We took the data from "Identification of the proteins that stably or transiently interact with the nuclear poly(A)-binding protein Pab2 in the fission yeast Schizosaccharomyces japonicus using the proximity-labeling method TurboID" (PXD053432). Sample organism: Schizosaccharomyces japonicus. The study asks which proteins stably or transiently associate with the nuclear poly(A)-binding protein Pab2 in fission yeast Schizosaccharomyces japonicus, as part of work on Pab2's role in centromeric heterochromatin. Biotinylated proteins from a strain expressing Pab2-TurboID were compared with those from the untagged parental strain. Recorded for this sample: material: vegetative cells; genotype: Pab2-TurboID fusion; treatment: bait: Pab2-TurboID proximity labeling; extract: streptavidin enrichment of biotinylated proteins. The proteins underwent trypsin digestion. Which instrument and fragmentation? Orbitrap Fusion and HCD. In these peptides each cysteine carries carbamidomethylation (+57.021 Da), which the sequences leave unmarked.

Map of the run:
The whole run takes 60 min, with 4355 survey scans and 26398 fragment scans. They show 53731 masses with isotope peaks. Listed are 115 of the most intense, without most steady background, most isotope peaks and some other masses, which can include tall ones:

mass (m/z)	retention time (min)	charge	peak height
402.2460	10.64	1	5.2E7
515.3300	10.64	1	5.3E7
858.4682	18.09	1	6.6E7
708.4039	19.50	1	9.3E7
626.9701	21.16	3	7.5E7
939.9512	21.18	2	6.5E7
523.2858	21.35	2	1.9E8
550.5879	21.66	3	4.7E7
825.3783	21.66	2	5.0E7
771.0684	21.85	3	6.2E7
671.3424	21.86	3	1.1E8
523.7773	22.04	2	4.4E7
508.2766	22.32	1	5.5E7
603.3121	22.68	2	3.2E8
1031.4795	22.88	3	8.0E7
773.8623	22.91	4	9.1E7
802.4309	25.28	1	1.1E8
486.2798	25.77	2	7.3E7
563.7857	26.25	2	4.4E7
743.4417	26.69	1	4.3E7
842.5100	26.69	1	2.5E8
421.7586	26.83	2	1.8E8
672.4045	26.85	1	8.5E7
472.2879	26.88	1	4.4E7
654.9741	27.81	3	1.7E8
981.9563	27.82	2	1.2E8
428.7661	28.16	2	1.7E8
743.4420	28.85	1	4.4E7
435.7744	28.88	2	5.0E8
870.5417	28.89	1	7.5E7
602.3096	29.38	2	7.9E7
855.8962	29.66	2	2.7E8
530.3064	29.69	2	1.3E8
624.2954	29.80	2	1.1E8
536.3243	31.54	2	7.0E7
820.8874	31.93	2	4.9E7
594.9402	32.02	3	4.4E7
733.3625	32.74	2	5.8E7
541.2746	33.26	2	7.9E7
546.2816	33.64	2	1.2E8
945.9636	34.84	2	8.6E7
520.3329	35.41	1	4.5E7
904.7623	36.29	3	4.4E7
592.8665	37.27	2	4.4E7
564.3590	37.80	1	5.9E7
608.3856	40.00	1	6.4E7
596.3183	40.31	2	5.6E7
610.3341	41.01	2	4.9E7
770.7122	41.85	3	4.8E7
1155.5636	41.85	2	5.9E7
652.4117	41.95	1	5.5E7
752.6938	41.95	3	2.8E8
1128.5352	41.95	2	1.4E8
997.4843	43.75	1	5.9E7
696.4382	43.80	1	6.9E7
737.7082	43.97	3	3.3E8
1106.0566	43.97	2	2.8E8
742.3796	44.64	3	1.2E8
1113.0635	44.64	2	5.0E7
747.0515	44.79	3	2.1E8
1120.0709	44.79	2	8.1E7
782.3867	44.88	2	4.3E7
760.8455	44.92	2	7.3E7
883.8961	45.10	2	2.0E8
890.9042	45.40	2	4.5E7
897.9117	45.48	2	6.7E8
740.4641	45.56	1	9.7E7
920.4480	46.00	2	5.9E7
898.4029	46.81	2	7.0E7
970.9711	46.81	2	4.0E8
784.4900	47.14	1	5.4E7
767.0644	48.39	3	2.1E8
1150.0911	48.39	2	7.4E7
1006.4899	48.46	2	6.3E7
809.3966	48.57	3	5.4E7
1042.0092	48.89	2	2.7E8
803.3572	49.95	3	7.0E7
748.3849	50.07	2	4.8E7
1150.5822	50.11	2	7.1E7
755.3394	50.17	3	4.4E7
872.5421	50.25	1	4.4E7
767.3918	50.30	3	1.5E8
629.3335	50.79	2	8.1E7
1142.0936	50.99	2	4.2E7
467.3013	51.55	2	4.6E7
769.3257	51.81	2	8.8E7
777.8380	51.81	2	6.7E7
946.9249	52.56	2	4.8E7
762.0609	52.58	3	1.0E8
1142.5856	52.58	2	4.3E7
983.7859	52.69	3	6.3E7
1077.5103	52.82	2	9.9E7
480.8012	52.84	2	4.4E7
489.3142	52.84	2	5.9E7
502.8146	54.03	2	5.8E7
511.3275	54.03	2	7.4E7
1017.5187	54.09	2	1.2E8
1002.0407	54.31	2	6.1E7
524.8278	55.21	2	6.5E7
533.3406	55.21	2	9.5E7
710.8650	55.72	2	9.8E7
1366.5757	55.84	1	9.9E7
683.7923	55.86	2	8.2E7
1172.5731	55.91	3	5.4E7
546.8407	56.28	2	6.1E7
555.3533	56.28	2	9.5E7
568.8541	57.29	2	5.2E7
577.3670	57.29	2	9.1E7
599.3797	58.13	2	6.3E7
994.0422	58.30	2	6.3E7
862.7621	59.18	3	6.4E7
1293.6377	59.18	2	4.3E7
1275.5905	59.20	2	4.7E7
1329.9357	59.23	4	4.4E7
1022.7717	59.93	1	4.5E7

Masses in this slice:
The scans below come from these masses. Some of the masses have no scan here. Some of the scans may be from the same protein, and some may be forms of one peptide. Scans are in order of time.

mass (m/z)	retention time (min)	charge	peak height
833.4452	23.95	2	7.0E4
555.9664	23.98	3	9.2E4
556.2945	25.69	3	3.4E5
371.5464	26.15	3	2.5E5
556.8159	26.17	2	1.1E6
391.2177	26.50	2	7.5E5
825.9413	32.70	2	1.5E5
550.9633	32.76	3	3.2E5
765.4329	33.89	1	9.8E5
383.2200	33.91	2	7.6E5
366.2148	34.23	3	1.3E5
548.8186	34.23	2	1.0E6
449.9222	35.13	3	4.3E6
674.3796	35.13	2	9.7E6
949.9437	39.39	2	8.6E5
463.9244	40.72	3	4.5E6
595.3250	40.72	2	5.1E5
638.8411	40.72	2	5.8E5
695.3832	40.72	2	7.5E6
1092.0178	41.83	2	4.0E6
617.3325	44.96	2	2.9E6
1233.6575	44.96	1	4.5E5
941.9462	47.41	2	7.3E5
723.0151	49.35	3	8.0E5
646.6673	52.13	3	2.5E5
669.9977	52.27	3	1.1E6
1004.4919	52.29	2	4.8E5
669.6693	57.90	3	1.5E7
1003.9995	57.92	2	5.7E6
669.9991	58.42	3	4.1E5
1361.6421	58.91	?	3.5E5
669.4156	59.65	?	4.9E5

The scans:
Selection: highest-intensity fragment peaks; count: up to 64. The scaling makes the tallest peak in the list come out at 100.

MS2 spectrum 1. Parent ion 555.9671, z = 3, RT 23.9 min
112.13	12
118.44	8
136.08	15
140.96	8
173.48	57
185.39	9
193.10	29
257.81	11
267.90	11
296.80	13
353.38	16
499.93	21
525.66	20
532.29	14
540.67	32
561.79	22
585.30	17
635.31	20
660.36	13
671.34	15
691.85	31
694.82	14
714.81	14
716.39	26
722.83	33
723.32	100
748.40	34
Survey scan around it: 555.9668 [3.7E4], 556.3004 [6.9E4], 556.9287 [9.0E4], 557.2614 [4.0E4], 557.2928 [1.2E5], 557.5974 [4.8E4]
First choice: AVILM[Oxidation]SHLGRPNGER
Confidence: 0.90
Source protein: Phosphoglycerate kinase (pgk1, B6K4U7)
Peaks accounted for:
112.13	12	unassigned
118.44	8	unassigned
136.08	15	unassigned
140.96	8	unassigned
173.48	57	unassigned
185.39	9	unassigned
193.10	29	unassigned
257.81	11	unassigned
267.90	11	unassigned
296.80	13	unassigned
353.38	16	unassigned
499.93	21	unassigned
525.66	20	unassigned
532.29	14	y14³⁺
540.67	32	unassigned
561.79	22	y10²⁺
585.30	17	unassigned
635.31	20	y11²⁺
660.36	13	unassigned
671.34	15	unassigned
691.85	31	y12²⁺
694.82	14	unassigned
714.81	14	unassigned
716.39	26	unassigned
722.83	33	unassigned
723.32	100	unassigned
748.40	34	y13²⁺

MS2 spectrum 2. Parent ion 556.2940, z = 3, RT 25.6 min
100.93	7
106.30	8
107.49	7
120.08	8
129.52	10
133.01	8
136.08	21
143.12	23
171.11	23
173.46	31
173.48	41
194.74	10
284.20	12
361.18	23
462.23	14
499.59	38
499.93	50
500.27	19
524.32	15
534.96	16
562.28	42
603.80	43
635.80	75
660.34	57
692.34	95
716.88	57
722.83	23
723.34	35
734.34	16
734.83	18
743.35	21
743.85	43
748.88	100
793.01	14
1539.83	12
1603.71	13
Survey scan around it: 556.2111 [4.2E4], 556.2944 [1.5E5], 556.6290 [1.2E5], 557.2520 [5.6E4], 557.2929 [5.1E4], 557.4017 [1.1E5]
Compared with scan 1, this peptide measures about 0.98 Da heavier. Shifted by that mass, divided by the ion's charge: scan 1's y10²⁺ to 562.28, y11²⁺ to 635.80, y12²⁺ to 692.34, y13²⁺ to 748.88.
First choice: AVILM[Oxidation]SHLGRPN[Deamidated]GER
Confidence: 0.85
Source protein: Phosphoglycerate kinase (pgk1, B6K4U7)
Peaks accounted for:
100.93	7	unassigned
106.30	8	unassigned
107.49	7	unassigned
120.08	8	unassigned
129.52	10	unassigned
133.01	8	unassigned
136.08	21	unassigned
143.12	23	a2
171.11	23	b2
173.46	31	unassigned
173.48	41	unassigned
194.74	10	unassigned
284.20	12	b3
361.18	23	y3
462.23	14	unassigned
499.59	38	y13³⁺
499.93	50	y13³⁺ 13C
500.27	19	unassigned
524.32	15	unassigned
534.96	16	unassigned
562.28	42	y10²⁺
603.80	43	y11-CH4SO²⁺
635.80	75	y11²⁺
660.34	57	y12-CH4SO²⁺
692.34	95	y12²⁺
716.88	57	y13-CH4SO²⁺
722.83	23	unassigned
723.34	35	unassigned
734.34	16	unassigned
734.83	18	unassigned
743.35	21	unassigned
743.85	43	unassigned
748.88	100	y13²⁺
793.01	14	unassigned
1539.83	12	unassigned
1603.71	13	unassigned

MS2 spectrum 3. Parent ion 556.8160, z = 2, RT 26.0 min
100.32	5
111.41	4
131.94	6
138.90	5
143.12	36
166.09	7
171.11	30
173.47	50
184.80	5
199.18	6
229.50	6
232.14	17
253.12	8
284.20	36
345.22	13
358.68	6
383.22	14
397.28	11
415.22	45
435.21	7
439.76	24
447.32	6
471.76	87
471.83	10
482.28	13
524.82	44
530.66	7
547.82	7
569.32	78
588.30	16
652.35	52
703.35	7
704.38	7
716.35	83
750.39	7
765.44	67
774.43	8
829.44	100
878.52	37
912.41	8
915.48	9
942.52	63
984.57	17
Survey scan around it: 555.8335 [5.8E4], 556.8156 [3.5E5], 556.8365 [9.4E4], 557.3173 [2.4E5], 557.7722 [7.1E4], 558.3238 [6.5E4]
Against scan 1, the neutral mass is about 553.26 Da lighter. Shifted by that mass, divided by the ion's charge: that scan's y11²⁺ to 358.68 (y6²⁺ here), y12²⁺ to 415.22 (y7²⁺ here), y13²⁺ to 471.76 (y8²⁺ here).
First choice: AVILM[Oxidation]SHLGR
Confidence: 0.99
Source protein: Phosphoglycerate kinase (pgk1, B6K4U7)
Peaks accounted for:
100.32	5	unassigned
111.41	4	unassigned
131.94	6	unassigned
138.90	5	unassigned
143.12	36	a2
166.09	7	unassigned
171.11	30	b2
173.47	50	unassigned
184.80	5	unassigned
199.18	6	unassigned
229.50	6	unassigned
232.14	17	y2
253.12	8	unassigned
284.20	36	b3
345.22	13	y3
358.68	6	y6²⁺
383.22	14	y7-CH4SO²⁺
397.28	11	b4
415.22	45	y7²⁺
435.21	7	unassigned
439.76	24	y8-CH4SO²⁺
447.32	6	unassigned
471.76	87	y8²⁺
471.83	10	unassigned
482.28	13	y4
524.82	44	parent-CH4SO²⁺
530.66	7	unassigned
547.82	7	unassigned
569.32	78	y5
588.30	16	unassigned
652.35	52	y6-CH4SO
703.35	7	unassigned
704.38	7	unassigned
716.35	83	y6
750.39	7	unassigned
765.44	67	y7-CH4SO
774.43	8	unassigned
829.44	100	y7
878.52	37	y8-CH4SO
912.41	8	unassigned
915.48	9	unassigned
942.52	63	y8
984.57	17	unassigned

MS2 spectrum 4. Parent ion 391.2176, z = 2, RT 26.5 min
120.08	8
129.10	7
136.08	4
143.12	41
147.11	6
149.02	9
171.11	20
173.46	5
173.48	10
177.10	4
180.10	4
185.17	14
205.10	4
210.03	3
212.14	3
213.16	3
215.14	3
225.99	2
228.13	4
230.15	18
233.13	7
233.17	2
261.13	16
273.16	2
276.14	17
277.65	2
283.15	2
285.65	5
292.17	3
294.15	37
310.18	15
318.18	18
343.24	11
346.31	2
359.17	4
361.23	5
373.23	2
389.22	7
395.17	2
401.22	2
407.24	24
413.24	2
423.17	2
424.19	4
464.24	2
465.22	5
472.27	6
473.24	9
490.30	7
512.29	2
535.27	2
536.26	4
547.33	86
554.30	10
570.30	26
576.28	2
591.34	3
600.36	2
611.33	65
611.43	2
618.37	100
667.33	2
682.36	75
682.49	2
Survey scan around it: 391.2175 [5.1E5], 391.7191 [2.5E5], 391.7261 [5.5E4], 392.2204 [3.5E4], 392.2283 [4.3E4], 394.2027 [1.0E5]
First choice: VAGFLM[Oxidation]K
Confidence: 0.99
Source protein: Phosphoglycerate kinase (pgk1, B6K4U7)
Peaks accounted for:
120.08	8	immonium F
129.10	7	y1-H2O
136.08	4	unassigned
143.12	41	a2
147.11	6	y1
149.02	9	unassigned
171.11	20	b2
173.46	5	unassigned
173.48	10	unassigned
177.10	4	unassigned
180.10	4	unassigned
185.17	14	unassigned
205.10	4	unassigned
210.03	3	unassigned
212.14	3	unassigned
213.16	3	unassigned
215.14	3	unassigned
225.99	2	unassigned
228.13	4	b3
230.15	18	y2-CH4SO
233.13	7	unassigned
233.17	2	unassigned
261.13	16	unassigned
273.16	2	unassigned
276.14	17	y2-H2O
277.65	2	y4²⁺
283.15	2	unassigned
285.65	5	unassigned
292.17	3	unassigned
294.15	37	y2
310.18	15	unassigned
318.18	18	internal GFL
343.24	11	y3-CH4SO
346.31	2	unassigned
359.17	4	unassigned
361.23	5	unassigned
373.23	2	unassigned
389.22	7	y3-H2O
395.17	2	unassigned
401.22	2	unassigned
407.24	24	y3
413.24	2	unassigned
423.17	2	unassigned
424.19	4	unassigned
464.24	2	unassigned
465.22	5	internal GFLM[Oxidation]
472.27	6	unassigned
473.24	9	unassigned
490.30	7	y4-CH4SO
512.29	2	unassigned
535.27	2	unassigned
536.26	4	unassigned
547.33	86	y5-CH4SO
554.30	10	y4
570.30	26	unassigned
576.28	2	unassigned
591.34	3	unassigned
600.36	2	unassigned
611.33	65	y5
611.43	2	unassigned
618.37	100	y6-CH4SO
667.33	2	unassigned
682.36	75	y6
682.49	2	unassigned

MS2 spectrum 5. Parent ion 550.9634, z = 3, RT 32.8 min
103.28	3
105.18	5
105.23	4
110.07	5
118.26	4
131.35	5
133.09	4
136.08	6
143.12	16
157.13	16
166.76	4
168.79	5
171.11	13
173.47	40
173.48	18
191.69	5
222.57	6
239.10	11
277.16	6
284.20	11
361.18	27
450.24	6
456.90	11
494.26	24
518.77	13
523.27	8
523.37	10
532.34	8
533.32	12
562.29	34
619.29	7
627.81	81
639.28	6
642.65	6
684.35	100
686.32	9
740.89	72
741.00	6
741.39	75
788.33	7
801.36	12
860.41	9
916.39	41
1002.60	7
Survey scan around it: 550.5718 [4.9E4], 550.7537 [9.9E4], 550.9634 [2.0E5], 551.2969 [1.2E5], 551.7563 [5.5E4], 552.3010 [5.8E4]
Relative to scan 2, the neutral mass is about 15.99 Da lighter. Shared peaks include that scan's b2, b3, y3 and y10²⁺. Moved by the same mass, divided by the ion's charge: that scan's y11²⁺ to 627.81, y12²⁺ to 684.35, y13²⁺ to 740.89, y13³⁺ to 494.26.
First choice: AVILMSHLGRPN[Deamidated]GER
Confidence: 0.95
Source protein: Phosphoglycerate kinase (pgk1, B6K4U7)
Peaks accounted for:
103.28	3	unassigned
105.18	5	unassigned
105.23	4	unassigned
110.07	5	immonium H
118.26	4	unassigned
131.35	5	unassigned
133.09	4	unassigned
136.08	6	unassigned
143.12	16	a2
157.13	16	unassigned
166.76	4	unassigned
168.79	5	unassigned
171.11	13	b2
173.47	40	unassigned
173.48	18	unassigned
191.69	5	unassigned
222.57	6	unassigned
239.10	11	unassigned
277.16	6	unassigned
284.20	11	b3
361.18	27	y3
450.24	6	y8²⁺
456.90	11	unassigned
494.26	24	y13³⁺
518.77	13	y9²⁺
523.27	8	unassigned
523.37	10	unassigned
532.34	8	unassigned
533.32	12	unassigned
562.29	34	y10²⁺
619.29	7	y11-NH3²⁺
627.81	81	y11²⁺
639.28	6	unassigned
642.65	6	unassigned
684.35	100	y12²⁺
686.32	9	unassigned
740.89	72	y13²⁺
741.00	6	unassigned
741.39	75	y13²⁺ 13C
788.33	7	unassigned
801.36	12	unassigned
860.41	9	unassigned
916.39	41	unassigned
1002.60	7	unassigned

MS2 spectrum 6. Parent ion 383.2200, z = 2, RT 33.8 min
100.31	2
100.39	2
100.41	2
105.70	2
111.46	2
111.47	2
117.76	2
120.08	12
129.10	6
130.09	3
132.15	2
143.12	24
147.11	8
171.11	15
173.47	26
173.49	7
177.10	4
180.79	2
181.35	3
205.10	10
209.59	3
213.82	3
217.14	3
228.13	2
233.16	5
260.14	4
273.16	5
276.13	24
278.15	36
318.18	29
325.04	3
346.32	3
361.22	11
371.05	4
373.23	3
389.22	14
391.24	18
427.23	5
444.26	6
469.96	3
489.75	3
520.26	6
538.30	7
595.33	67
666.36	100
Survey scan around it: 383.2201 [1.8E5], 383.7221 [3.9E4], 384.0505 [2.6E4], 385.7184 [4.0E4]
Relative to scan 4, this peptide measures about 16.00 Da lighter. Recurring here: scan 4's b2, b3 and y1. Shifted by that mass: scan 4's y2 to 278.15, y3 to 391.24, y4 to 538.30, y5 to 595.33, y6 to 666.36.
First choice: VAGFLMK
Confidence: 0.99
Source protein: Phosphoglycerate kinase (pgk1, B6K4U7)
Peaks accounted for:
100.31	2	unassigned
100.39	2	unassigned
100.41	2	unassigned
105.70	2	unassigned
111.46	2	unassigned
111.47	2	unassigned
117.76	2	unassigned
120.08	12	immonium F
129.10	6	y1-H2O
130.09	3	y1-NH3
132.15	2	unassigned
143.12	24	a2
147.11	8	y1
171.11	15	b2
173.47	26	unassigned
173.49	7	unassigned
177.10	4	internal GF-CO
180.79	2	unassigned
181.35	3	unassigned
205.10	10	internal GF
209.59	3	unassigned
213.82	3	unassigned
217.14	3	unassigned
228.13	2	b3
233.16	5	unassigned
260.14	4	y2-H2O
273.16	5	unassigned
276.13	24	internal AGF
278.15	36	y2
318.18	29	internal GFL
325.04	3	unassigned
346.32	3	unassigned
361.22	11	unassigned
371.05	4	unassigned
373.23	3	y3-H2O
389.22	14	internal AGFL
391.24	18	y3
427.23	5	unassigned
444.26	6	unassigned
469.96	3	unassigned
489.75	3	unassigned
520.26	6	unassigned
538.30	7	y4
595.33	67	y5
666.36	100	y6

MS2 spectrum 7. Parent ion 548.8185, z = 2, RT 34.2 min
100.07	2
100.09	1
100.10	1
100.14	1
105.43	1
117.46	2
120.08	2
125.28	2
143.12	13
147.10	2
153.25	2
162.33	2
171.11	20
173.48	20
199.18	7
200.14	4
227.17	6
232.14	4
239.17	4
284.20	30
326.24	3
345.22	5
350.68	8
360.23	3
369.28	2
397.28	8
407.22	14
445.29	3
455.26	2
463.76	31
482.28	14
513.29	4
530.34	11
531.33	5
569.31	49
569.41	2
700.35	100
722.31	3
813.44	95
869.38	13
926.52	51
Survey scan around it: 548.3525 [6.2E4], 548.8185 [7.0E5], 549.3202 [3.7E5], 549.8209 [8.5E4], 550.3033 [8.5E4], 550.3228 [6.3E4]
Relative to scan 3, the neutral mass is about 16.00 Da lighter. Shared peaks include that scan's b2, b3, b4, y2, y3, y4 and y5. Shifted by that mass, divided by the ion's charge: scan 3's y6 to 700.35, y6²⁺ to 350.68, y7 to 813.44, y7²⁺ to 407.22, y8 to 926.52.
First choice: AVILMSHLGR
Confidence: 0.99
Source protein: Phosphoglycerate kinase (pgk1, B6K4U7)
Peaks accounted for:
100.07	2	unassigned
100.09	1	unassigned
100.10	1	unassigned
100.14	1	unassigned
105.43	1	unassigned
117.46	2	unassigned
120.08	2	unassigned
125.28	2	unassigned
143.12	13	a2
147.10	2	unassigned
153.25	2	unassigned
162.33	2	unassigned
171.11	20	b2
173.48	20	unassigned
199.18	7	internal IL-CO
200.14	4	unassigned
227.17	6	internal IL
232.14	4	y2
239.17	4	unassigned
284.20	30	b3
326.24	3	internal VIL
345.22	5	y3
350.68	8	y6²⁺
360.23	3	unassigned
369.28	2	a4
397.28	8	b4
407.22	14	y7²⁺
445.29	3	unassigned
455.26	2	unassigned
463.76	31	y8²⁺
482.28	14	y4
513.29	4	y9²⁺
530.34	11	unassigned
531.33	5	unassigned
569.31	49	y5
569.41	2	unassigned
700.35	100	y6
722.31	3	unassigned
813.44	95	y7
869.38	13	unassigned
926.52	51	y8

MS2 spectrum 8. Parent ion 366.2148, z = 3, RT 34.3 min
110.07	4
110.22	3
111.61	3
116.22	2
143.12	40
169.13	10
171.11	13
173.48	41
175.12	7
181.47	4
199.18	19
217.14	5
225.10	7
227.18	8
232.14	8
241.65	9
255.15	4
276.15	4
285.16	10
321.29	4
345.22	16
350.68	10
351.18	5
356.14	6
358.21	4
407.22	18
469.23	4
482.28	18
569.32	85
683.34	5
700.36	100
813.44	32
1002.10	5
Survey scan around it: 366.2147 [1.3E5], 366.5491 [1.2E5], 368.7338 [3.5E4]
The same neutral mass as scan 7, in a different charge state and at about the same time. Shared peaks include scan 7's y2, y3, y4, y5, y6, y6²⁺, y7 and y7²⁺.
First choice: AVILMSHLGR
Confidence: 0.99
Source protein: Phosphoglycerate kinase (pgk1, B6K4U7)
Peaks accounted for:
110.07	4	immonium H
110.22	3	unassigned
111.61	3	unassigned
116.22	2	unassigned
143.12	40	a2
169.13	10	unassigned
171.11	13	b2
173.48	41	unassigned
175.12	7	y1
181.47	4	unassigned
199.18	19	internal IL-CO
217.14	5	unassigned
225.10	7	internal SH
227.18	8	internal IL
232.14	8	y2
241.65	9	y4²⁺
255.15	4	unassigned
276.15	4	y5-H2O²⁺
285.16	10	y5²⁺
321.29	4	unassigned
345.22	16	y3
350.68	10	y6²⁺
351.18	5	unassigned
356.14	6	internal MSH
358.21	4	internal ILM
407.22	18	y7²⁺
469.23	4	internal LMSH
482.28	18	y4
569.32	85	y5
683.34	5	unassigned
700.36	100	y6
813.44	32	y7
1002.10	5	unassigned

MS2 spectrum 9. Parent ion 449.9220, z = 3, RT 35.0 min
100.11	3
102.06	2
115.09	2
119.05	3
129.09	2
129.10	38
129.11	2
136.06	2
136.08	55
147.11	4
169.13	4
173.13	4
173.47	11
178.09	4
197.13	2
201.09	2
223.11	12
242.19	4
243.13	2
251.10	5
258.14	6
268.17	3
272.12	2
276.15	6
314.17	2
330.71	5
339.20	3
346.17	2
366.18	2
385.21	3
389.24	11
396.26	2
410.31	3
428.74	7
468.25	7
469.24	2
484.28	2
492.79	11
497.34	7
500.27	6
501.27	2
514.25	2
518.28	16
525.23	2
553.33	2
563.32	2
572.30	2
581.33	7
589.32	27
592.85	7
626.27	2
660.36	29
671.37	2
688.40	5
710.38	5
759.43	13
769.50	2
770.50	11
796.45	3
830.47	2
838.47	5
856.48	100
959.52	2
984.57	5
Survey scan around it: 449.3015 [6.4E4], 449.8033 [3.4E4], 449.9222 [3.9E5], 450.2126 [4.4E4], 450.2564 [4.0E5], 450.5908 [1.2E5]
First choice: YSLKPVAAELEK
Confidence: 0.99
Source protein: Phosphoglycerate kinase (pgk1, B6K4U7)
Peaks accounted for:
100.11	3	unassigned
102.06	2	immonium E
115.09	2	unassigned
119.05	3	unassigned
129.09	2	unassigned
129.10	38	y1-H2O
129.11	2	unassigned
136.06	2	unassigned
136.08	55	immonium Y
147.11	4	y1
169.13	4	internal PV-CO
173.13	4	unassigned
173.47	11	unassigned
178.09	4	unassigned
197.13	2	internal PV
201.09	2	internal AE
223.11	12	a2
242.19	4	internal LK
243.13	2	internal EL
251.10	5	b2
258.14	6	y2-H2O
268.17	3	internal PVA
272.12	2	internal AAE
276.15	6	y2
314.17	2	internal AEL
330.71	5	unassigned
339.20	3	internal PVAA
346.17	2	b3-H2O
366.18	2	unassigned
385.21	3	internal AAEL
389.24	11	y3
396.26	2	internal KPVA
410.31	3	unassigned
428.74	7	y8²⁺
468.25	7	internal PVAAE
469.24	2	unassigned
484.28	2	y9-NH3²⁺
492.79	11	y9²⁺
497.34	7	unassigned
500.27	6	y4-H2O
501.27	2	unassigned
514.25	2	unassigned
518.28	16	y4
525.23	2	unassigned
553.33	2	unassigned
563.32	2	unassigned
572.30	2	b5-NH3
581.33	7	internal PVAAEL
589.32	27	y5
592.85	7	y11²⁺
626.27	2	unassigned
660.36	29	y6
671.37	2	b6-NH3
688.40	5	b6
710.38	5	unassigned
759.43	13	unassigned
769.50	2	unassigned
770.50	11	unassigned
796.45	3	unassigned
830.47	2	unassigned
838.47	5	y8-H2O
856.48	100	y8
959.52	2	b9
984.57	5	y9

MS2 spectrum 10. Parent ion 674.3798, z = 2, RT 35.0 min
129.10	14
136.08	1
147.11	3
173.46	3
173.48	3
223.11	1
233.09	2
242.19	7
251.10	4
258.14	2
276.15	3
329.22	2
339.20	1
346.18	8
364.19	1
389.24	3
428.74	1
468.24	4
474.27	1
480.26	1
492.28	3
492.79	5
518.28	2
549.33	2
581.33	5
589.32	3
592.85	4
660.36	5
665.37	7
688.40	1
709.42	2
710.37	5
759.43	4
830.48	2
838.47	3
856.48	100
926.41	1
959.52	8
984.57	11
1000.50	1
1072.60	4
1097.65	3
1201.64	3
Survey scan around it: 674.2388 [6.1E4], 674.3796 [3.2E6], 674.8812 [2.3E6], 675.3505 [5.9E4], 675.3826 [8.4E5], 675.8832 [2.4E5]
The same neutral mass as scan 9, in a different charge state and at about the same time. Recurring here: that scan's y4, y5, y6, y8, y8²⁺, y9, y9²⁺ and y11²⁺.
First choice: YSLKPVAAELEK
Confidence: 0.99
Source protein: Phosphoglycerate kinase (pgk1, B6K4U7)
Peaks accounted for:
129.10	14	y1-H2O
136.08	1	immonium Y
147.11	3	y1
173.46	3	unassigned
173.48	3	unassigned
223.11	1	a2
233.09	2	b2-H2O
242.19	7	internal LK
251.10	4	b2
258.14	2	y2-H2O
276.15	3	y2
329.22	2	internal SLK
339.20	1	internal PVAA
346.18	8	b3-H2O
364.19	1	b3
389.24	3	y3
428.74	1	y8²⁺
468.24	4	internal PVAAE
474.27	1	b4-H2O
480.26	1	b9²⁺
492.28	3	b4
492.79	5	y9²⁺
518.28	2	y4
549.33	2	y10²⁺
581.33	5	internal PVAAEL
589.32	3	y5
592.85	4	y11²⁺
660.36	5	y6
665.37	7	parent-H2O²⁺
688.40	1	b6
709.42	2	unassigned
710.37	5	unassigned
759.43	4	unassigned
830.48	2	b8
838.47	3	y8-H2O
856.48	100	y8
926.41	1	unassigned
959.52	8	b9
984.57	11	y9
1000.50	1	unassigned
1072.60	4	b10
1097.65	3	y10
1201.64	3	b11

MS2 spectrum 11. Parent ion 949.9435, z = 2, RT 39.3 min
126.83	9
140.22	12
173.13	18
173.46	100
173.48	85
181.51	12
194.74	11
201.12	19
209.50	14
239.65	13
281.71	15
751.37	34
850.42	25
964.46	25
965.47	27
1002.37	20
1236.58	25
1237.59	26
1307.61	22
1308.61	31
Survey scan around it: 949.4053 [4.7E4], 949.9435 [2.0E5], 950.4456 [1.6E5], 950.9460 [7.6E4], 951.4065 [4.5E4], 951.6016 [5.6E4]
First choice: SLFDEAGSQNVQSM[Oxidation]IEK
Confidence: 0.90
Source protein: Phosphoglycerate kinase (pgk1, B6K4U7)
Peaks accounted for:
126.83	9	unassigned
140.22	12	unassigned
173.13	18	a2
173.46	100	unassigned
173.48	85	unassigned
181.51	12	unassigned
194.74	11	unassigned
201.12	19	b2
209.50	14	unassigned
239.65	13	unassigned
281.71	15	unassigned
751.37	34	y6
850.42	25	y7
964.46	25	y8
965.47	27	y8 13C
1002.37	20	unassigned
1236.58	25	y11
1237.59	26	y11 13C
1307.61	22	y12
1308.61	31	y12 13C

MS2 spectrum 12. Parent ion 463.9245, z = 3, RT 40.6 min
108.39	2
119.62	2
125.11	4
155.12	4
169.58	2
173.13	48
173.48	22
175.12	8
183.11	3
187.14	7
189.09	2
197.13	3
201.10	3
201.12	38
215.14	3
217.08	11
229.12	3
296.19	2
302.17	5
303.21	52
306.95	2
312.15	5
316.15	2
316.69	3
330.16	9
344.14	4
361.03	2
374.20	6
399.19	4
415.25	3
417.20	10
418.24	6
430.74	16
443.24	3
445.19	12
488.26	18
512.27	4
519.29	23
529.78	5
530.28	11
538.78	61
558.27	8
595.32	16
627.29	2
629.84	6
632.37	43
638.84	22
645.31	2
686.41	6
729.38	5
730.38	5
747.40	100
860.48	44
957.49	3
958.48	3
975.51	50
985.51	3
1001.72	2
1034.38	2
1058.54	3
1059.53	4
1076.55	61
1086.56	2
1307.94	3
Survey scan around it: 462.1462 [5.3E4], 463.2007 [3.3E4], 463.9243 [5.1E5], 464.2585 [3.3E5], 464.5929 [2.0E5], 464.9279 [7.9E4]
First choice: LSITDIDLTDKR
Confidence: 0.99
Source protein: Phosphoglycerate kinase (pgk1, B6K4U7)
Peaks accounted for:
108.39	2	unassigned
119.62	2	unassigned
125.11	4	unassigned
155.12	4	unassigned
169.58	2	unassigned
173.13	48	a2
173.48	22	unassigned
175.12	8	y1
183.11	3	b2-H2O
187.14	7	internal IT-CO
189.09	2	internal TD-CO
197.13	3	internal IT-H2O
201.10	3	unassigned
201.12	38	b2
215.14	3	internal IT
217.08	11	internal TD
229.12	3	internal DI
296.19	2	b3-H2O
302.17	5	internal SIT
303.21	52	y2
306.95	2	unassigned
312.15	5	internal ITD-H2O
316.15	2	unassigned
316.69	3	y5²⁺
330.16	9	internal ITD
344.14	4	internal DID
361.03	2	unassigned
374.20	6	y6²⁺
399.19	4	unassigned
415.25	3	b4
417.20	10	internal SITD
418.24	6	y3
430.74	16	y7²⁺
443.24	3	unassigned
445.19	12	internal TDID
488.26	18	y8²⁺
512.27	4	b5-H2O
519.29	23	y4
529.78	5	y9-H2O²⁺
530.28	11	b5
538.78	61	y9²⁺
558.27	8	unassigned
595.32	16	y10²⁺
627.29	2	unassigned
629.84	6	y11-H2O²⁺
632.37	43	y5
638.84	22	y11²⁺
645.31	2	unassigned
686.41	6	unassigned
729.38	5	y6-H2O
730.38	5	unassigned
747.40	100	y6
860.48	44	y7
957.49	3	y8-H2O
958.48	3	y8-NH3
975.51	50	y8
985.51	3	unassigned
1001.72	2	unassigned
1034.38	2	unassigned
1058.54	3	y9-H2O
1059.53	4	y9-NH3
1076.55	61	y9
1086.56	2	unassigned
1307.94	3	unassigned

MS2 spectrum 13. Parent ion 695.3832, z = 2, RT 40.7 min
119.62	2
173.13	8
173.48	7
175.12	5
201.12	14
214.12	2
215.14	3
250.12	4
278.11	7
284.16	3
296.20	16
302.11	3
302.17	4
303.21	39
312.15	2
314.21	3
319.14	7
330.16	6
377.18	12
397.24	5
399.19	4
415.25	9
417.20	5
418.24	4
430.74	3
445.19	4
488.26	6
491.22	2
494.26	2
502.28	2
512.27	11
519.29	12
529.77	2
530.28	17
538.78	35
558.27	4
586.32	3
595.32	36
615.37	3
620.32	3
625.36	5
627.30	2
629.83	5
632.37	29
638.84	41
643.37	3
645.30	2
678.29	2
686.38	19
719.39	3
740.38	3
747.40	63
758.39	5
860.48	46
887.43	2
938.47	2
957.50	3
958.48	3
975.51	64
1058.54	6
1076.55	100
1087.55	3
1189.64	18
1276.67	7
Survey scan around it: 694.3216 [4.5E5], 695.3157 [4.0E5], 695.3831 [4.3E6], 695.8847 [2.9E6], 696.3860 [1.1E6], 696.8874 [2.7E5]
The same neutral mass as scan 12, in a different charge state and at about the same time. Recurring here: scan 12's y7, y7²⁺, y8, y8²⁺, y9, y9²⁺, y10²⁺ and y11²⁺.
First choice: LSITDIDLTDKR
Confidence: 0.99
Source protein: Phosphoglycerate kinase (pgk1, B6K4U7)
Peaks accounted for:
119.62	2	unassigned
173.13	8	a2
173.48	7	unassigned
175.12	5	y1
201.12	14	b2
214.12	2	unassigned
215.14	3	internal IT
250.12	4	unassigned
278.11	7	unassigned
284.16	3	internal SIT-H2O
296.20	16	b3-H2O
302.11	3	unassigned
302.17	4	internal SIT
303.21	39	y2
312.15	2	internal ITD-H2O
314.21	3	b3
319.14	7	unassigned
330.16	6	internal ITD
377.18	12	unassigned
397.24	5	b4-H2O
399.19	4	unassigned
415.25	9	b4
417.20	5	internal SITD
418.24	4	y3
430.74	3	y7²⁺
445.19	4	internal TDID
488.26	6	y8²⁺
491.22	2	unassigned
494.26	2	unassigned
502.28	2	a5
512.27	11	b5-H2O
519.29	12	y4
529.77	2	y9-H2O²⁺
530.28	17	b5
538.78	35	y9²⁺
558.27	4	unassigned
586.32	3	y10-H2O²⁺
595.32	36	y10²⁺
615.37	3	a6
620.32	3	unassigned
625.36	5	b6-H2O
627.30	2	unassigned
629.83	5	y11-H2O²⁺
632.37	29	y5
638.84	41	y11²⁺
643.37	3	b6
645.30	2	unassigned
678.29	2	unassigned
686.38	19	parent-H2O²⁺
719.39	3	unassigned
740.38	3	b7-H2O
747.40	63	y6
758.39	5	b7
860.48	46	y7
887.43	2	unassigned
938.47	2	unassigned
957.50	3	y8-H2O
958.48	3	y8-NH3
975.51	64	y8
1058.54	6	y9-H2O
1076.55	100	y9
1087.55	3	b10
1189.64	18	y10
1276.67	7	y11

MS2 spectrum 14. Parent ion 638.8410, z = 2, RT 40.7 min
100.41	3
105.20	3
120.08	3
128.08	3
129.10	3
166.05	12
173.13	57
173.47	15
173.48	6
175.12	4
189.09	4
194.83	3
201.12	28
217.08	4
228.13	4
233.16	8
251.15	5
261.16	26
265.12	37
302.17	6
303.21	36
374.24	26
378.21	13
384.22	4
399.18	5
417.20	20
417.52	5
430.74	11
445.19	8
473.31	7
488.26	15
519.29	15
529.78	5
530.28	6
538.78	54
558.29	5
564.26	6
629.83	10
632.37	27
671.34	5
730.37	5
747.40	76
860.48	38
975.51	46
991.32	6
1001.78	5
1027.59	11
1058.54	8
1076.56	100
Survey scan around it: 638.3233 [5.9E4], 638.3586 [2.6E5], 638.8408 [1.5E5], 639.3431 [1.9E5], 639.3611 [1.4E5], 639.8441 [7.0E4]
Against scan 12, this peptide measures about 113.08 Da lighter. The two peak together, so the shorter may have broken off the longer in the ion source. Shared peaks include scan 12's y5, y6, y7, y7²⁺, y8, y8²⁺, y9 and y9²⁺. Moved by the same mass: that scan's b4 to 302.17 (b3 here), b5 to 417.20 (b4 here).
First choice: SITDIDLTDKR
Confidence: 0.99
Source protein: Phosphoglycerate kinase (pgk1, B6K4U7)
Peaks accounted for:
100.41	3	unassigned
105.20	3	unassigned
120.08	3	unassigned
128.08	3	unassigned
129.10	3	unassigned
166.05	12	unassigned
173.13	57	a2
173.47	15	unassigned
173.48	6	unassigned
175.12	4	y1
189.09	4	internal TD-CO
194.83	3	unassigned
201.12	28	b2
217.08	4	internal TD
228.13	4	unassigned
233.16	8	unassigned
251.15	5	unassigned
261.16	26	unassigned
265.12	37	unassigned
302.17	6	b3
303.21	36	y2
374.24	26	unassigned
378.21	13	unassigned
384.22	4	unassigned
399.18	5	b4-H2O
417.20	20	b4
417.52	5	unassigned
430.74	11	y7²⁺
445.19	8	internal TDID
473.31	7	unassigned
488.26	15	y8²⁺
519.29	15	y4
529.78	5	y9-H2O²⁺
530.28	6	b5
538.78	54	y9²⁺
558.29	5	unassigned
564.26	6	unassigned
629.83	10	parent-H2O²⁺
632.37	27	y5
671.34	5	unassigned
730.37	5	y6-NH3
747.40	76	y6
860.48	38	y7
975.51	46	y8
991.32	6	unassigned
1001.78	5	unassigned
1027.59	11	unassigned
1058.54	8	y9-H2O
1076.56	100	y9

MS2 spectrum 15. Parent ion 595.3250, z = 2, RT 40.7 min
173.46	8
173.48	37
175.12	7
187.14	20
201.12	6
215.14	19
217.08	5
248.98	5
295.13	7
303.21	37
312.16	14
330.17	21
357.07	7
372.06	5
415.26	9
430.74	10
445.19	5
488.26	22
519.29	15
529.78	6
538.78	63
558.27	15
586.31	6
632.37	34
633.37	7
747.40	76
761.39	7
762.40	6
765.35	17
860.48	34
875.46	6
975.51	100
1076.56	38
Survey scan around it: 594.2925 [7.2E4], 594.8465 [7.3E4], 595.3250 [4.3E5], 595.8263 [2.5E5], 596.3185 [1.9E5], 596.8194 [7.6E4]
Against scan 14, this peptide measures about 87.03 Da lighter. The two peak together, so the shorter may have broken off the longer in the ion source. The peaks in common include that scan's y5, y6, y7, y7²⁺, y8, y8²⁺, y9 and y9²⁺. Moved by the same mass: that scan's b3 to 215.14 (b2 here), b4 to 330.17 (b3 here).
First choice: ITDIDLTDKR
Confidence: 0.99
Source protein: Phosphoglycerate kinase (pgk1, B6K4U7)
Peaks accounted for:
173.46	8	unassigned
173.48	37	unassigned
175.12	7	y1
187.14	20	a2
201.12	6	unassigned
215.14	19	b2
217.08	5	unassigned
248.98	5	unassigned
295.13	7	unassigned
303.21	37	y2
312.16	14	b3-H2O
330.17	21	b3
357.07	7	unassigned
372.06	5	unassigned
415.26	9	unassigned
430.74	10	y7²⁺
445.19	5	internal TDID
488.26	22	y8²⁺
519.29	15	y4
529.78	6	unassigned
538.78	63	y9²⁺
558.27	15	b5
586.31	6	parent-H2O²⁺
632.37	34	y5
633.37	7	unassigned
747.40	76	y6
761.39	7	unassigned
762.40	6	unassigned
765.35	17	unassigned
860.48	34	y7
875.46	6	unassigned
975.51	100	y8
1076.56	38	y9

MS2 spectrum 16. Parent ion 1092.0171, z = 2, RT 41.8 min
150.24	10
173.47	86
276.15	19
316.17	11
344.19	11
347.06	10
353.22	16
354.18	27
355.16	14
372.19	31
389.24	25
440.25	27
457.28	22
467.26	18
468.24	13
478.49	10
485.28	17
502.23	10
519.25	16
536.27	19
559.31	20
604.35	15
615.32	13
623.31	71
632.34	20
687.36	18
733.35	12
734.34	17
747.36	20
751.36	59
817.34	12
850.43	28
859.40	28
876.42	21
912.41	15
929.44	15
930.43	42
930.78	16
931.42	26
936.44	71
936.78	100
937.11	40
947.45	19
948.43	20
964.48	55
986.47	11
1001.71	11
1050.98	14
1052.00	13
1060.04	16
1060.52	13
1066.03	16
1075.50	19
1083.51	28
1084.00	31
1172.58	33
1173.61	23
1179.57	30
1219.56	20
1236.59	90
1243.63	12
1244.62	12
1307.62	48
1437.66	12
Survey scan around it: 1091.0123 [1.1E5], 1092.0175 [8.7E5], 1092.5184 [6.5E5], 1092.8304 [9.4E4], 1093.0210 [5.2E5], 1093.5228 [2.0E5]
Against scan 11, this peptide measures about 284.15 Da heavier. The peaks in common include scan 11's y6, y7, y8, y11 and y12. Moved by the same mass: that scan's b2 to 485.28 (b5 here).
First choice: IGNSLFDEAGSQNVQSM[Oxidation]IEK
Confidence: 0.99
Source protein: Phosphoglycerate kinase (pgk1, B6K4U7)
Peaks accounted for:
150.24	10	unassigned
173.47	86	unassigned
276.15	19	y2
316.17	11	unassigned
344.19	11	a4
347.06	10	unassigned
353.22	16	unassigned
354.18	27	b4-H2O
355.16	14	b4-NH3
372.19	31	b4
389.24	25	y3
440.25	27	unassigned
457.28	22	unassigned
467.26	18	b5-H2O
468.24	13	b5-NH3
478.49	10	unassigned
485.28	17	b5
502.23	10	unassigned
519.25	16	y4-NH3
536.27	19	y4
559.31	20	unassigned
604.35	15	a6
615.32	13	b6-NH3
623.31	71	y5
632.34	20	b6
687.36	18	y6-CH4SO
733.35	12	y6-H2O
734.34	17	y6-NH3
747.36	20	b7
751.36	59	y6
817.34	12	unassigned
850.43	28	y7
859.40	28	unassigned
876.42	21	b8
912.41	15	unassigned
929.44	15	b9-H2O
930.43	42	b9-NH3
930.78	16	unassigned
931.42	26	unassigned
936.44	71	unassigned
936.78	100	unassigned
937.11	40	unassigned
947.45	19	b9
948.43	20	unassigned
964.48	55	y8
986.47	11	b10-H2O
1001.71	11	unassigned
1050.98	14	unassigned
1052.00	13	unassigned
1060.04	16	unassigned
1060.52	13	unassigned
1066.03	16	unassigned
1075.50	19	y9-NH3
1083.51	28	parent-NH3²⁺
1084.00	31	unassigned
1172.58	33	unassigned
1173.61	23	unassigned
1179.57	30	y10
1219.56	20	b12
1236.59	90	y11
1243.63	12	y12-CH4SO
1244.62	12	unassigned
1307.62	48	y12
1437.66	12	unassigned

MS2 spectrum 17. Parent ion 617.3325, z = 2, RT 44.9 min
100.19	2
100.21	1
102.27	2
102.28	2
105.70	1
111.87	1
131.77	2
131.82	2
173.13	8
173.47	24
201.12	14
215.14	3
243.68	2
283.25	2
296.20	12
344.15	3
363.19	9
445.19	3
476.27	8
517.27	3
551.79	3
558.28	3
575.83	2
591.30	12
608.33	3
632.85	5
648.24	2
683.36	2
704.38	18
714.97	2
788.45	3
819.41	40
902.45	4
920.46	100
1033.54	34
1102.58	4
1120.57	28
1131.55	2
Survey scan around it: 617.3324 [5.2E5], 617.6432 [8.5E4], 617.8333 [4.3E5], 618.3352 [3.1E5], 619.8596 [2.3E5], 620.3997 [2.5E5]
Against scan 12, this peptide measures about 156.10 Da lighter. Shared peaks include that scan's b2. Shifted by that mass: that scan's y4 to 363.19 (y3 here), y5 to 476.27 (y4 here), y6 to 591.30 (y5 here), y7 to 704.38 (y6 here), y8 to 819.41 (y7 here).
First choice: LSITDIDLTDK
Confidence: 0.99
Source protein: Phosphoglycerate kinase (pgk1, B6K4U7)
Peaks accounted for:
100.19	2	unassigned
100.21	1	unassigned
102.27	2	unassigned
102.28	2	unassigned
105.70	1	unassigned
111.87	1	unassigned
131.77	2	unassigned
131.82	2	unassigned
173.13	8	a2
173.47	24	unassigned
201.12	14	b2
215.14	3	internal IT
243.68	2	unassigned
283.25	2	unassigned
296.20	12	b3-H2O
344.15	3	internal DID
363.19	9	y3
445.19	3	unassigned
476.27	8	y4
517.27	3	y9²⁺
551.79	3	y10-H2O²⁺
558.28	3	unassigned
575.83	2	unassigned
591.30	12	y5
608.33	3	parent-H2O²⁺
632.85	5	unassigned
648.24	2	unassigned
683.36	2	unassigned
704.38	18	y6
714.97	2	unassigned
788.45	3	unassigned
819.41	40	y7
902.45	4	y8-H2O
920.46	100	y8
1033.54	34	y9
1102.58	4	y10-H2O
1120.57	28	y10
1131.55	2	unassigned

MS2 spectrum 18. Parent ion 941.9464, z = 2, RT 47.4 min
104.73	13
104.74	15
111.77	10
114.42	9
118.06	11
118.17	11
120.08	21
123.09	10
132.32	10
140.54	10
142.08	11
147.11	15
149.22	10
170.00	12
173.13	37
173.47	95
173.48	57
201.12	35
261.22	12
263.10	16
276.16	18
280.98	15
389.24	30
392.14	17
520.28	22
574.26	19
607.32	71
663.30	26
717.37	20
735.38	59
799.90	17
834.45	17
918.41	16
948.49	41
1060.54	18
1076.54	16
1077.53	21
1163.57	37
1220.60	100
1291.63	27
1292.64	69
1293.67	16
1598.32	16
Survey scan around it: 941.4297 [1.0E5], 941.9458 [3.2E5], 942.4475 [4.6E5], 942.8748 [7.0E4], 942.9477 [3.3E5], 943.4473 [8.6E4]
Compared with scan 11, the neutral mass is about 15.99 Da lighter. The peaks in common include that scan's b2. Shifted by that mass: scan 11's y6 to 735.38, y8 to 948.49, y11 to 1220.60, y12 to 1291.63.
First choice: SLFDEAGSQNVQSMIEK
Confidence: 0.99
Source protein: Phosphoglycerate kinase (pgk1, B6K4U7)
Peaks accounted for:
104.73	13	unassigned
104.74	15	unassigned
111.77	10	unassigned
114.42	9	unassigned
118.06	11	unassigned
118.17	11	unassigned
120.08	21	immonium F
123.09	10	unassigned
132.32	10	unassigned
140.54	10	unassigned
142.08	11	unassigned
147.11	15	y1
149.22	10	unassigned
170.00	12	unassigned
173.13	37	a2
173.47	95	unassigned
173.48	57	unassigned
201.12	35	b2
261.22	12	unassigned
263.10	16	unassigned
276.16	18	y2
280.98	15	unassigned
389.24	30	y3
392.14	17	unassigned
520.28	22	y4
574.26	19	b5-H2O
607.32	71	y5
663.30	26	b6
717.37	20	y6-H2O
735.38	59	y6
799.90	17	unassigned
834.45	17	y7
918.41	16	unassigned
948.49	41	y8
1060.54	18	unassigned
1076.54	16	y9
1077.53	21	unassigned
1163.57	37	y10
1220.60	100	y11
1291.63	27	y12
1292.64	69	unassigned
1293.67	16	unassigned
1598.32	16	unassigned

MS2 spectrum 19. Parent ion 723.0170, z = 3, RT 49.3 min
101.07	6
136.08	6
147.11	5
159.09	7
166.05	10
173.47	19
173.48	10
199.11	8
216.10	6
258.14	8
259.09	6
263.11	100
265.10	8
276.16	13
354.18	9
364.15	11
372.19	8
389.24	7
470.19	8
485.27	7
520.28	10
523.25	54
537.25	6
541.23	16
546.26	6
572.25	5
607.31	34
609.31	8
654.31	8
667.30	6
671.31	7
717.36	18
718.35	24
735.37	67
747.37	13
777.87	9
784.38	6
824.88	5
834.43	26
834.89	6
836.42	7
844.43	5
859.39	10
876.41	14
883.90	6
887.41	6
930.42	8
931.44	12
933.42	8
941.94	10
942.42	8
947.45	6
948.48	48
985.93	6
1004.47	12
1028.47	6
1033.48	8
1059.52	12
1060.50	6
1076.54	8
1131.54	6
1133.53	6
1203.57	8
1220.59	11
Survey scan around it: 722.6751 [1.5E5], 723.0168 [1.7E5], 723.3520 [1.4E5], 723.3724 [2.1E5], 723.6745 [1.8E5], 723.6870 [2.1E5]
Against scan 16, this peptide measures about 15.99 Da lighter. The peaks in common include scan 16's b4, b5, b7, b8, b9, y2 and y3. Shifted by that mass: scan 16's y4 to 520.28, y5 to 607.31, y6 to 735.37, y8 to 948.48, y11 to 1220.59.
First choice: IGNSLFDEAGSQNVQSMIEK
Confidence: 0.99
Source protein: Phosphoglycerate kinase (pgk1, B6K4U7)
Peaks accounted for:
101.07	6	immonium Q
136.08	6	unassigned
147.11	5	y1
159.09	7	unassigned
166.05	10	unassigned
173.47	19	unassigned
173.48	10	unassigned
199.11	8	unassigned
216.10	6	internal SQ
258.14	8	y2-H2O
259.09	6	unassigned
263.11	100	unassigned
265.10	8	unassigned
276.16	13	y2
354.18	9	b4-H2O
364.15	11	unassigned
372.19	8	b4
389.24	7	y3
470.19	8	unassigned
485.27	7	b5
520.28	10	y4
523.25	54	unassigned
537.25	6	unassigned
541.23	16	unassigned
546.26	6	unassigned
572.25	5	unassigned
607.31	34	y5
609.31	8	unassigned
654.31	8	unassigned
667.30	6	unassigned
671.31	7	unassigned
717.36	18	y6-H2O
718.35	24	y6-NH3
735.37	67	y6
747.37	13	b7
777.87	9	unassigned
784.38	6	unassigned
824.88	5	unassigned
834.43	26	unassigned
834.89	6	unassigned
836.42	7	unassigned
844.43	5	unassigned
859.39	10	b8-NH3
876.41	14	b8
883.90	6	unassigned
887.41	6	unassigned
930.42	8	b9-NH3
931.44	12	unassigned
933.42	8	unassigned
941.94	10	unassigned
942.42	8	unassigned
947.45	6	b9
948.48	48	y8
985.93	6	unassigned
1004.47	12	b10
1028.47	6	unassigned
1033.48	8	unassigned
1059.52	12	y9-NH3
1060.50	6	unassigned
1076.54	8	y9
1131.54	6	unassigned
1133.53	6	unassigned
1203.57	8	y11-NH3
1220.59	11	y11

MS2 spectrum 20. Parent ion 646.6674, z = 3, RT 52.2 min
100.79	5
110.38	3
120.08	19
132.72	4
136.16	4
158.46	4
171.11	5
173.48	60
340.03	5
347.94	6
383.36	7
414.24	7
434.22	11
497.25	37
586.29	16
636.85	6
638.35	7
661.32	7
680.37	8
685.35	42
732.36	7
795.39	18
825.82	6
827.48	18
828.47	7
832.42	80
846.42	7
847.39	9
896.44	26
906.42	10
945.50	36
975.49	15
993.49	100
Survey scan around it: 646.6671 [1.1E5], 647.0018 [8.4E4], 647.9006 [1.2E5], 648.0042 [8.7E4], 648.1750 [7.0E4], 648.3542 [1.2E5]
First choice: KN[Deamidated]NVEVFLPTDFVTADK
Confidence: 0.55
Alternatives: KNN[Deamidated]VEVFLPTDFVTADK (confidence 0.45)
Same sequence; the site is what is uncertain.
Source protein: Phosphoglycerate kinase (pgk1, B6K4U7)
Fragments explained for the leading candidate:
100.79	5	unassigned
110.38	3	unassigned
120.08	19	immonium F
132.72	4	unassigned
136.16	4	unassigned
158.46	4	unassigned
171.11	5	unassigned
173.48	60	unassigned
340.03	5	unassigned
347.94	6	unassigned
383.36	7	unassigned
414.24	7	unassigned
434.22	11	y4
497.25	37	y9²⁺
586.29	16	b5
636.85	6	unassigned
638.35	7	unassigned
661.32	7	internal PTDFVT
680.37	8	y6
685.35	42	b6
732.36	7	unassigned
795.39	18	y7
825.82	6	unassigned
827.48	18	unassigned
828.47	7	unassigned
832.42	80	b7
846.42	7	unassigned
847.39	9	unassigned
896.44	26	y8
906.42	10	unassigned
945.50	36	b8
975.49	15	y9-H2O
993.49	100	y9

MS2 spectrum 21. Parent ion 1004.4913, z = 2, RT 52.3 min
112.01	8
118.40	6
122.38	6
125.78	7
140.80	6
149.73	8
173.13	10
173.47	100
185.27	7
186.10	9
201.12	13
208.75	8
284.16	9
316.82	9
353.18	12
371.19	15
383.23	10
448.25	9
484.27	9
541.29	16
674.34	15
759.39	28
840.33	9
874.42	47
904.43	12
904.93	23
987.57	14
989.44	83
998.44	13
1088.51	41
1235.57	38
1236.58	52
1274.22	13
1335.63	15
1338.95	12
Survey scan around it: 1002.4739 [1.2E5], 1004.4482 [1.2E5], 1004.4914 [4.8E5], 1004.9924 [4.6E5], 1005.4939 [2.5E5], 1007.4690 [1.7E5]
First choice: SLTSLGDVFVN[Deamidated]DAFGTAHR
Confidence: 0.99
Source protein: Phosphoglycerate kinase (pgk1, B6K4U7)
Peaks accounted for:
112.01	8	unassigned
118.40	6	unassigned
122.38	6	unassigned
125.78	7	unassigned
140.80	6	unassigned
149.73	8	unassigned
173.13	10	a2
173.47	100	unassigned
185.27	7	unassigned
186.10	9	unassigned
201.12	13	b2
208.75	8	unassigned
284.16	9	b3-H2O
316.82	9	unassigned
353.18	12	unassigned
371.19	15	b4-H2O
383.23	10	unassigned
448.25	9	unassigned
484.27	9	y4
541.29	16	y5
674.34	15	b7
759.39	28	y7
840.33	9	unassigned
874.42	47	y8
904.43	12	y17²⁺
904.93	23	y17²⁺ 13C
987.57	14	unassigned
989.44	83	y9
998.44	13	unassigned
1088.51	41	y10
1235.57	38	y11
1236.58	52	y11 13C
1274.22	13	unassigned
1335.63	15	unassigned
1338.95	12	unassigned

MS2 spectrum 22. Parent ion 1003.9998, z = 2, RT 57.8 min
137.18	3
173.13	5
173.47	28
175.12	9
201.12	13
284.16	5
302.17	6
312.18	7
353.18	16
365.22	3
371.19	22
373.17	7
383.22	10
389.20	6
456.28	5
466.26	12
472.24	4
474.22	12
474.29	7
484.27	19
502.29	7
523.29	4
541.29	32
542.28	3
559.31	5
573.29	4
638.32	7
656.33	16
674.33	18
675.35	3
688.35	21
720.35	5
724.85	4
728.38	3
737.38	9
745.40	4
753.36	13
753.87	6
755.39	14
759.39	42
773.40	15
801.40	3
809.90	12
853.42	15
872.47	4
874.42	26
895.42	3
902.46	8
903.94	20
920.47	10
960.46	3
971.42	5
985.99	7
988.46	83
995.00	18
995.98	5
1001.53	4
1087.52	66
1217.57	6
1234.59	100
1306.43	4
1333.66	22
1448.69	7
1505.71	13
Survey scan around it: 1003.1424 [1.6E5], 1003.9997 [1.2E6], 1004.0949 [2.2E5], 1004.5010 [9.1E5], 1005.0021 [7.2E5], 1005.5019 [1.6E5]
Relative to scan 21, the neutral mass is about 0.98 Da lighter. Recurring here: that scan's b2, b7, y5, y7 and y8. Shifted by that mass, divided by the ion's charge: scan 21's y9 to 988.46, y10 to 1087.52, y11 to 1234.59, y17²⁺ to 903.94.
First choice: SLTSLGDVFVNDAFGTAHR
Confidence: 0.99
Source protein: Phosphoglycerate kinase (pgk1, B6K4U7)
Peaks accounted for:
137.18	3	unassigned
173.13	5	a2
173.47	28	unassigned
175.12	9	y1
201.12	13	b2
284.16	5	b3-H2O
302.17	6	b3
312.18	7	y2
353.18	16	unassigned
365.22	3	unassigned
371.19	22	b4-H2O
373.17	7	internal SLGD
383.22	10	y3
389.20	6	b4
456.28	5	unassigned
466.26	12	unassigned
472.24	4	unassigned
474.22	12	unassigned
474.29	7	a5
484.27	19	b5-H2O
502.29	7	b5
523.29	4	unassigned
541.29	32	y5
542.28	3	unassigned
559.31	5	b6
573.29	4	unassigned
638.32	7	unassigned
656.33	16	b7-H2O
674.33	18	b7
675.35	3	unassigned
688.35	21	y6
720.35	5	unassigned
724.85	4	y13²⁺
728.38	3	unassigned
737.38	9	unassigned
745.40	4	a8
753.36	13	y14²⁺
753.87	6	unassigned
755.39	14	b8-H2O
759.39	42	y7
773.40	15	b8
801.40	3	unassigned
809.90	12	y15²⁺
853.42	15	y16²⁺
872.47	4	unassigned
874.42	26	y8
895.42	3	y17-NH3²⁺
902.46	8	b9-H2O
903.94	20	y17²⁺
920.47	10	b9
960.46	3	unassigned
971.42	5	unassigned
985.99	7	unassigned
988.46	83	y9
995.00	18	parent-H2O²⁺
995.98	5	unassigned
1001.53	4	b10-H2O
1087.52	66	y10
1217.57	6	y11-NH3
1234.59	100	y11
1306.43	4	unassigned
1333.66	22	y12
1448.69	7	y13
1505.71	13	y14

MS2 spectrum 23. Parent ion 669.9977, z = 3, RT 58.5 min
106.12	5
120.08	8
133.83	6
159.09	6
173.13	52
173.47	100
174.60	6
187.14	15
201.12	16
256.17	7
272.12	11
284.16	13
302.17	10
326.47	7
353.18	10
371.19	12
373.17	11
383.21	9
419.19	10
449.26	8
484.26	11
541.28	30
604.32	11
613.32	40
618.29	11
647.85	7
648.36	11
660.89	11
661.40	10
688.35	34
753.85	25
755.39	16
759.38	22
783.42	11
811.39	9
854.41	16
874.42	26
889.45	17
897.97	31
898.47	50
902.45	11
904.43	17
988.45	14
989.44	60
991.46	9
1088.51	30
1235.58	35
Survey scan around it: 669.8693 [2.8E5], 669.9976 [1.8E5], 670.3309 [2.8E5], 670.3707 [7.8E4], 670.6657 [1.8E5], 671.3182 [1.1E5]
Same neutral mass as scan 21, in a different charge state, but 6 min later. Shared peaks include that scan's y4, y5, y7, y8, y9, y10, y11 and y17²⁺.
First choice: SLTSLGDVFVN[Deamidated]DAFGTAHR
Confidence: 0.99
Source protein: Phosphoglycerate kinase (pgk1, B6K4U7)
Peaks accounted for:
106.12	5	unassigned
120.08	8	immonium F
133.83	6	unassigned
159.09	6	unassigned
173.13	52	a2
173.47	100	unassigned
174.60	6	unassigned
187.14	15	unassigned
201.12	16	b2
256.17	7	unassigned
272.12	11	internal GDV
284.16	13	b3-H2O
302.17	10	b3
326.47	7	unassigned
353.18	10	unassigned
371.19	12	b4-H2O
373.17	11	internal SLGD
383.21	9	y3
419.19	10	internal GDVF
449.26	8	unassigned
484.26	11	y4
541.28	30	y5
604.32	11	unassigned
613.32	40	unassigned
618.29	11	y11²⁺
647.85	7	unassigned
648.36	11	unassigned
660.89	11	unassigned
661.40	10	unassigned
688.35	34	y6
753.85	25	y14²⁺
755.39	16	b8-H2O
759.38	22	y7
783.42	11	unassigned
811.39	9	unassigned
854.41	16	unassigned
874.42	26	y8
889.45	17	unassigned
897.97	31	unassigned
898.47	50	unassigned
902.45	11	b9-H2O
904.43	17	y17²⁺
988.45	14	unassigned
989.44	60	y9
991.46	9	unassigned
1088.51	30	y10
1235.58	35	y11

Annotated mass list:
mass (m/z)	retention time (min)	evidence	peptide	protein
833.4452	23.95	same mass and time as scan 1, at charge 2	AVILM[Oxidation]SHLGRPNGER	pgk1
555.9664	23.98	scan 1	AVILM[Oxidation]SHLGRPNGER	pgk1
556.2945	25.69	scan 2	AVILM[Oxidation]SHLGRPN[Deamidated]GER	pgk1
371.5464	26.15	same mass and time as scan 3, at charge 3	AVILM[Oxidation]SHLGR	pgk1
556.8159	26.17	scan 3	AVILM[Oxidation]SHLGR	pgk1
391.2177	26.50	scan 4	VAGFLM[Oxidation]K	pgk1
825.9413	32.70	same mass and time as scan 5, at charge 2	AVILMSHLGRPN[Deamidated]GER	pgk1
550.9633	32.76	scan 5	AVILMSHLGRPN[Deamidated]GER	pgk1
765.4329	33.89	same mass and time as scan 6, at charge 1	VAGFLMK	pgk1
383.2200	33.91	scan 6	VAGFLMK	pgk1
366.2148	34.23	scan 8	AVILMSHLGR	pgk1
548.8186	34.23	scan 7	AVILMSHLGR	pgk1
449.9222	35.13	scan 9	YSLKPVAAELEK	pgk1
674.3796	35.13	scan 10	YSLKPVAAELEK	pgk1
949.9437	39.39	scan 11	SLFDEAGSQNVQSM[Oxidation]IEK	pgk1
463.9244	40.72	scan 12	LSITDIDLTDKR	pgk1
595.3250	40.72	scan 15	ITDIDLTDKR	pgk1
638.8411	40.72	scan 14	SITDIDLTDKR	pgk1
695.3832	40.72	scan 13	LSITDIDLTDKR	pgk1
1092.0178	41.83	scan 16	IGNSLFDEAGSQNVQSM[Oxidation]IEK	pgk1
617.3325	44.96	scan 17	LSITDIDLTDK	pgk1
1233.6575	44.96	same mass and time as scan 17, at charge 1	LSITDIDLTDK	pgk1
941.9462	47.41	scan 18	SLFDEAGSQNVQSMIEK	pgk1
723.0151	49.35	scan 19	IGNSLFDEAGSQNVQSMIEK	pgk1
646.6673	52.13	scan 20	KN[Deamidated]NVEVFLPTDFVTADK (site uncertain)	pgk1
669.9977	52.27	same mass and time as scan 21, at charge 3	SLTSLGDVFVN[Deamidated]DAFGTAHR	pgk1
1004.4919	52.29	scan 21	SLTSLGDVFVN[Deamidated]DAFGTAHR	pgk1
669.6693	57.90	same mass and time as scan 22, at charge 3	SLTSLGDVFVNDAFGTAHR	pgk1
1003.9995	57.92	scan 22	SLTSLGDVFVNDAFGTAHR	pgk1
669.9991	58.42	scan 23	SLTSLGDVFVN[Deamidated]DAFGTAHR	pgk1
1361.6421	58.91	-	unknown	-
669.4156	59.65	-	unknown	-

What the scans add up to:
- Scans 1, 2, 3, 4, 5, 6, 7, 8, 9, 10, 11, 12, 13, 14, 15, 16, 17, 18, 19, 20, 21, 22 and 23: 12 peptides of Phosphoglycerate kinase (pgk1, B6K4U7). These scans cover residues 7-18, 57-71, 75-86, 151-169, 182-188, 250-269 and 272-288 of its 415 residues.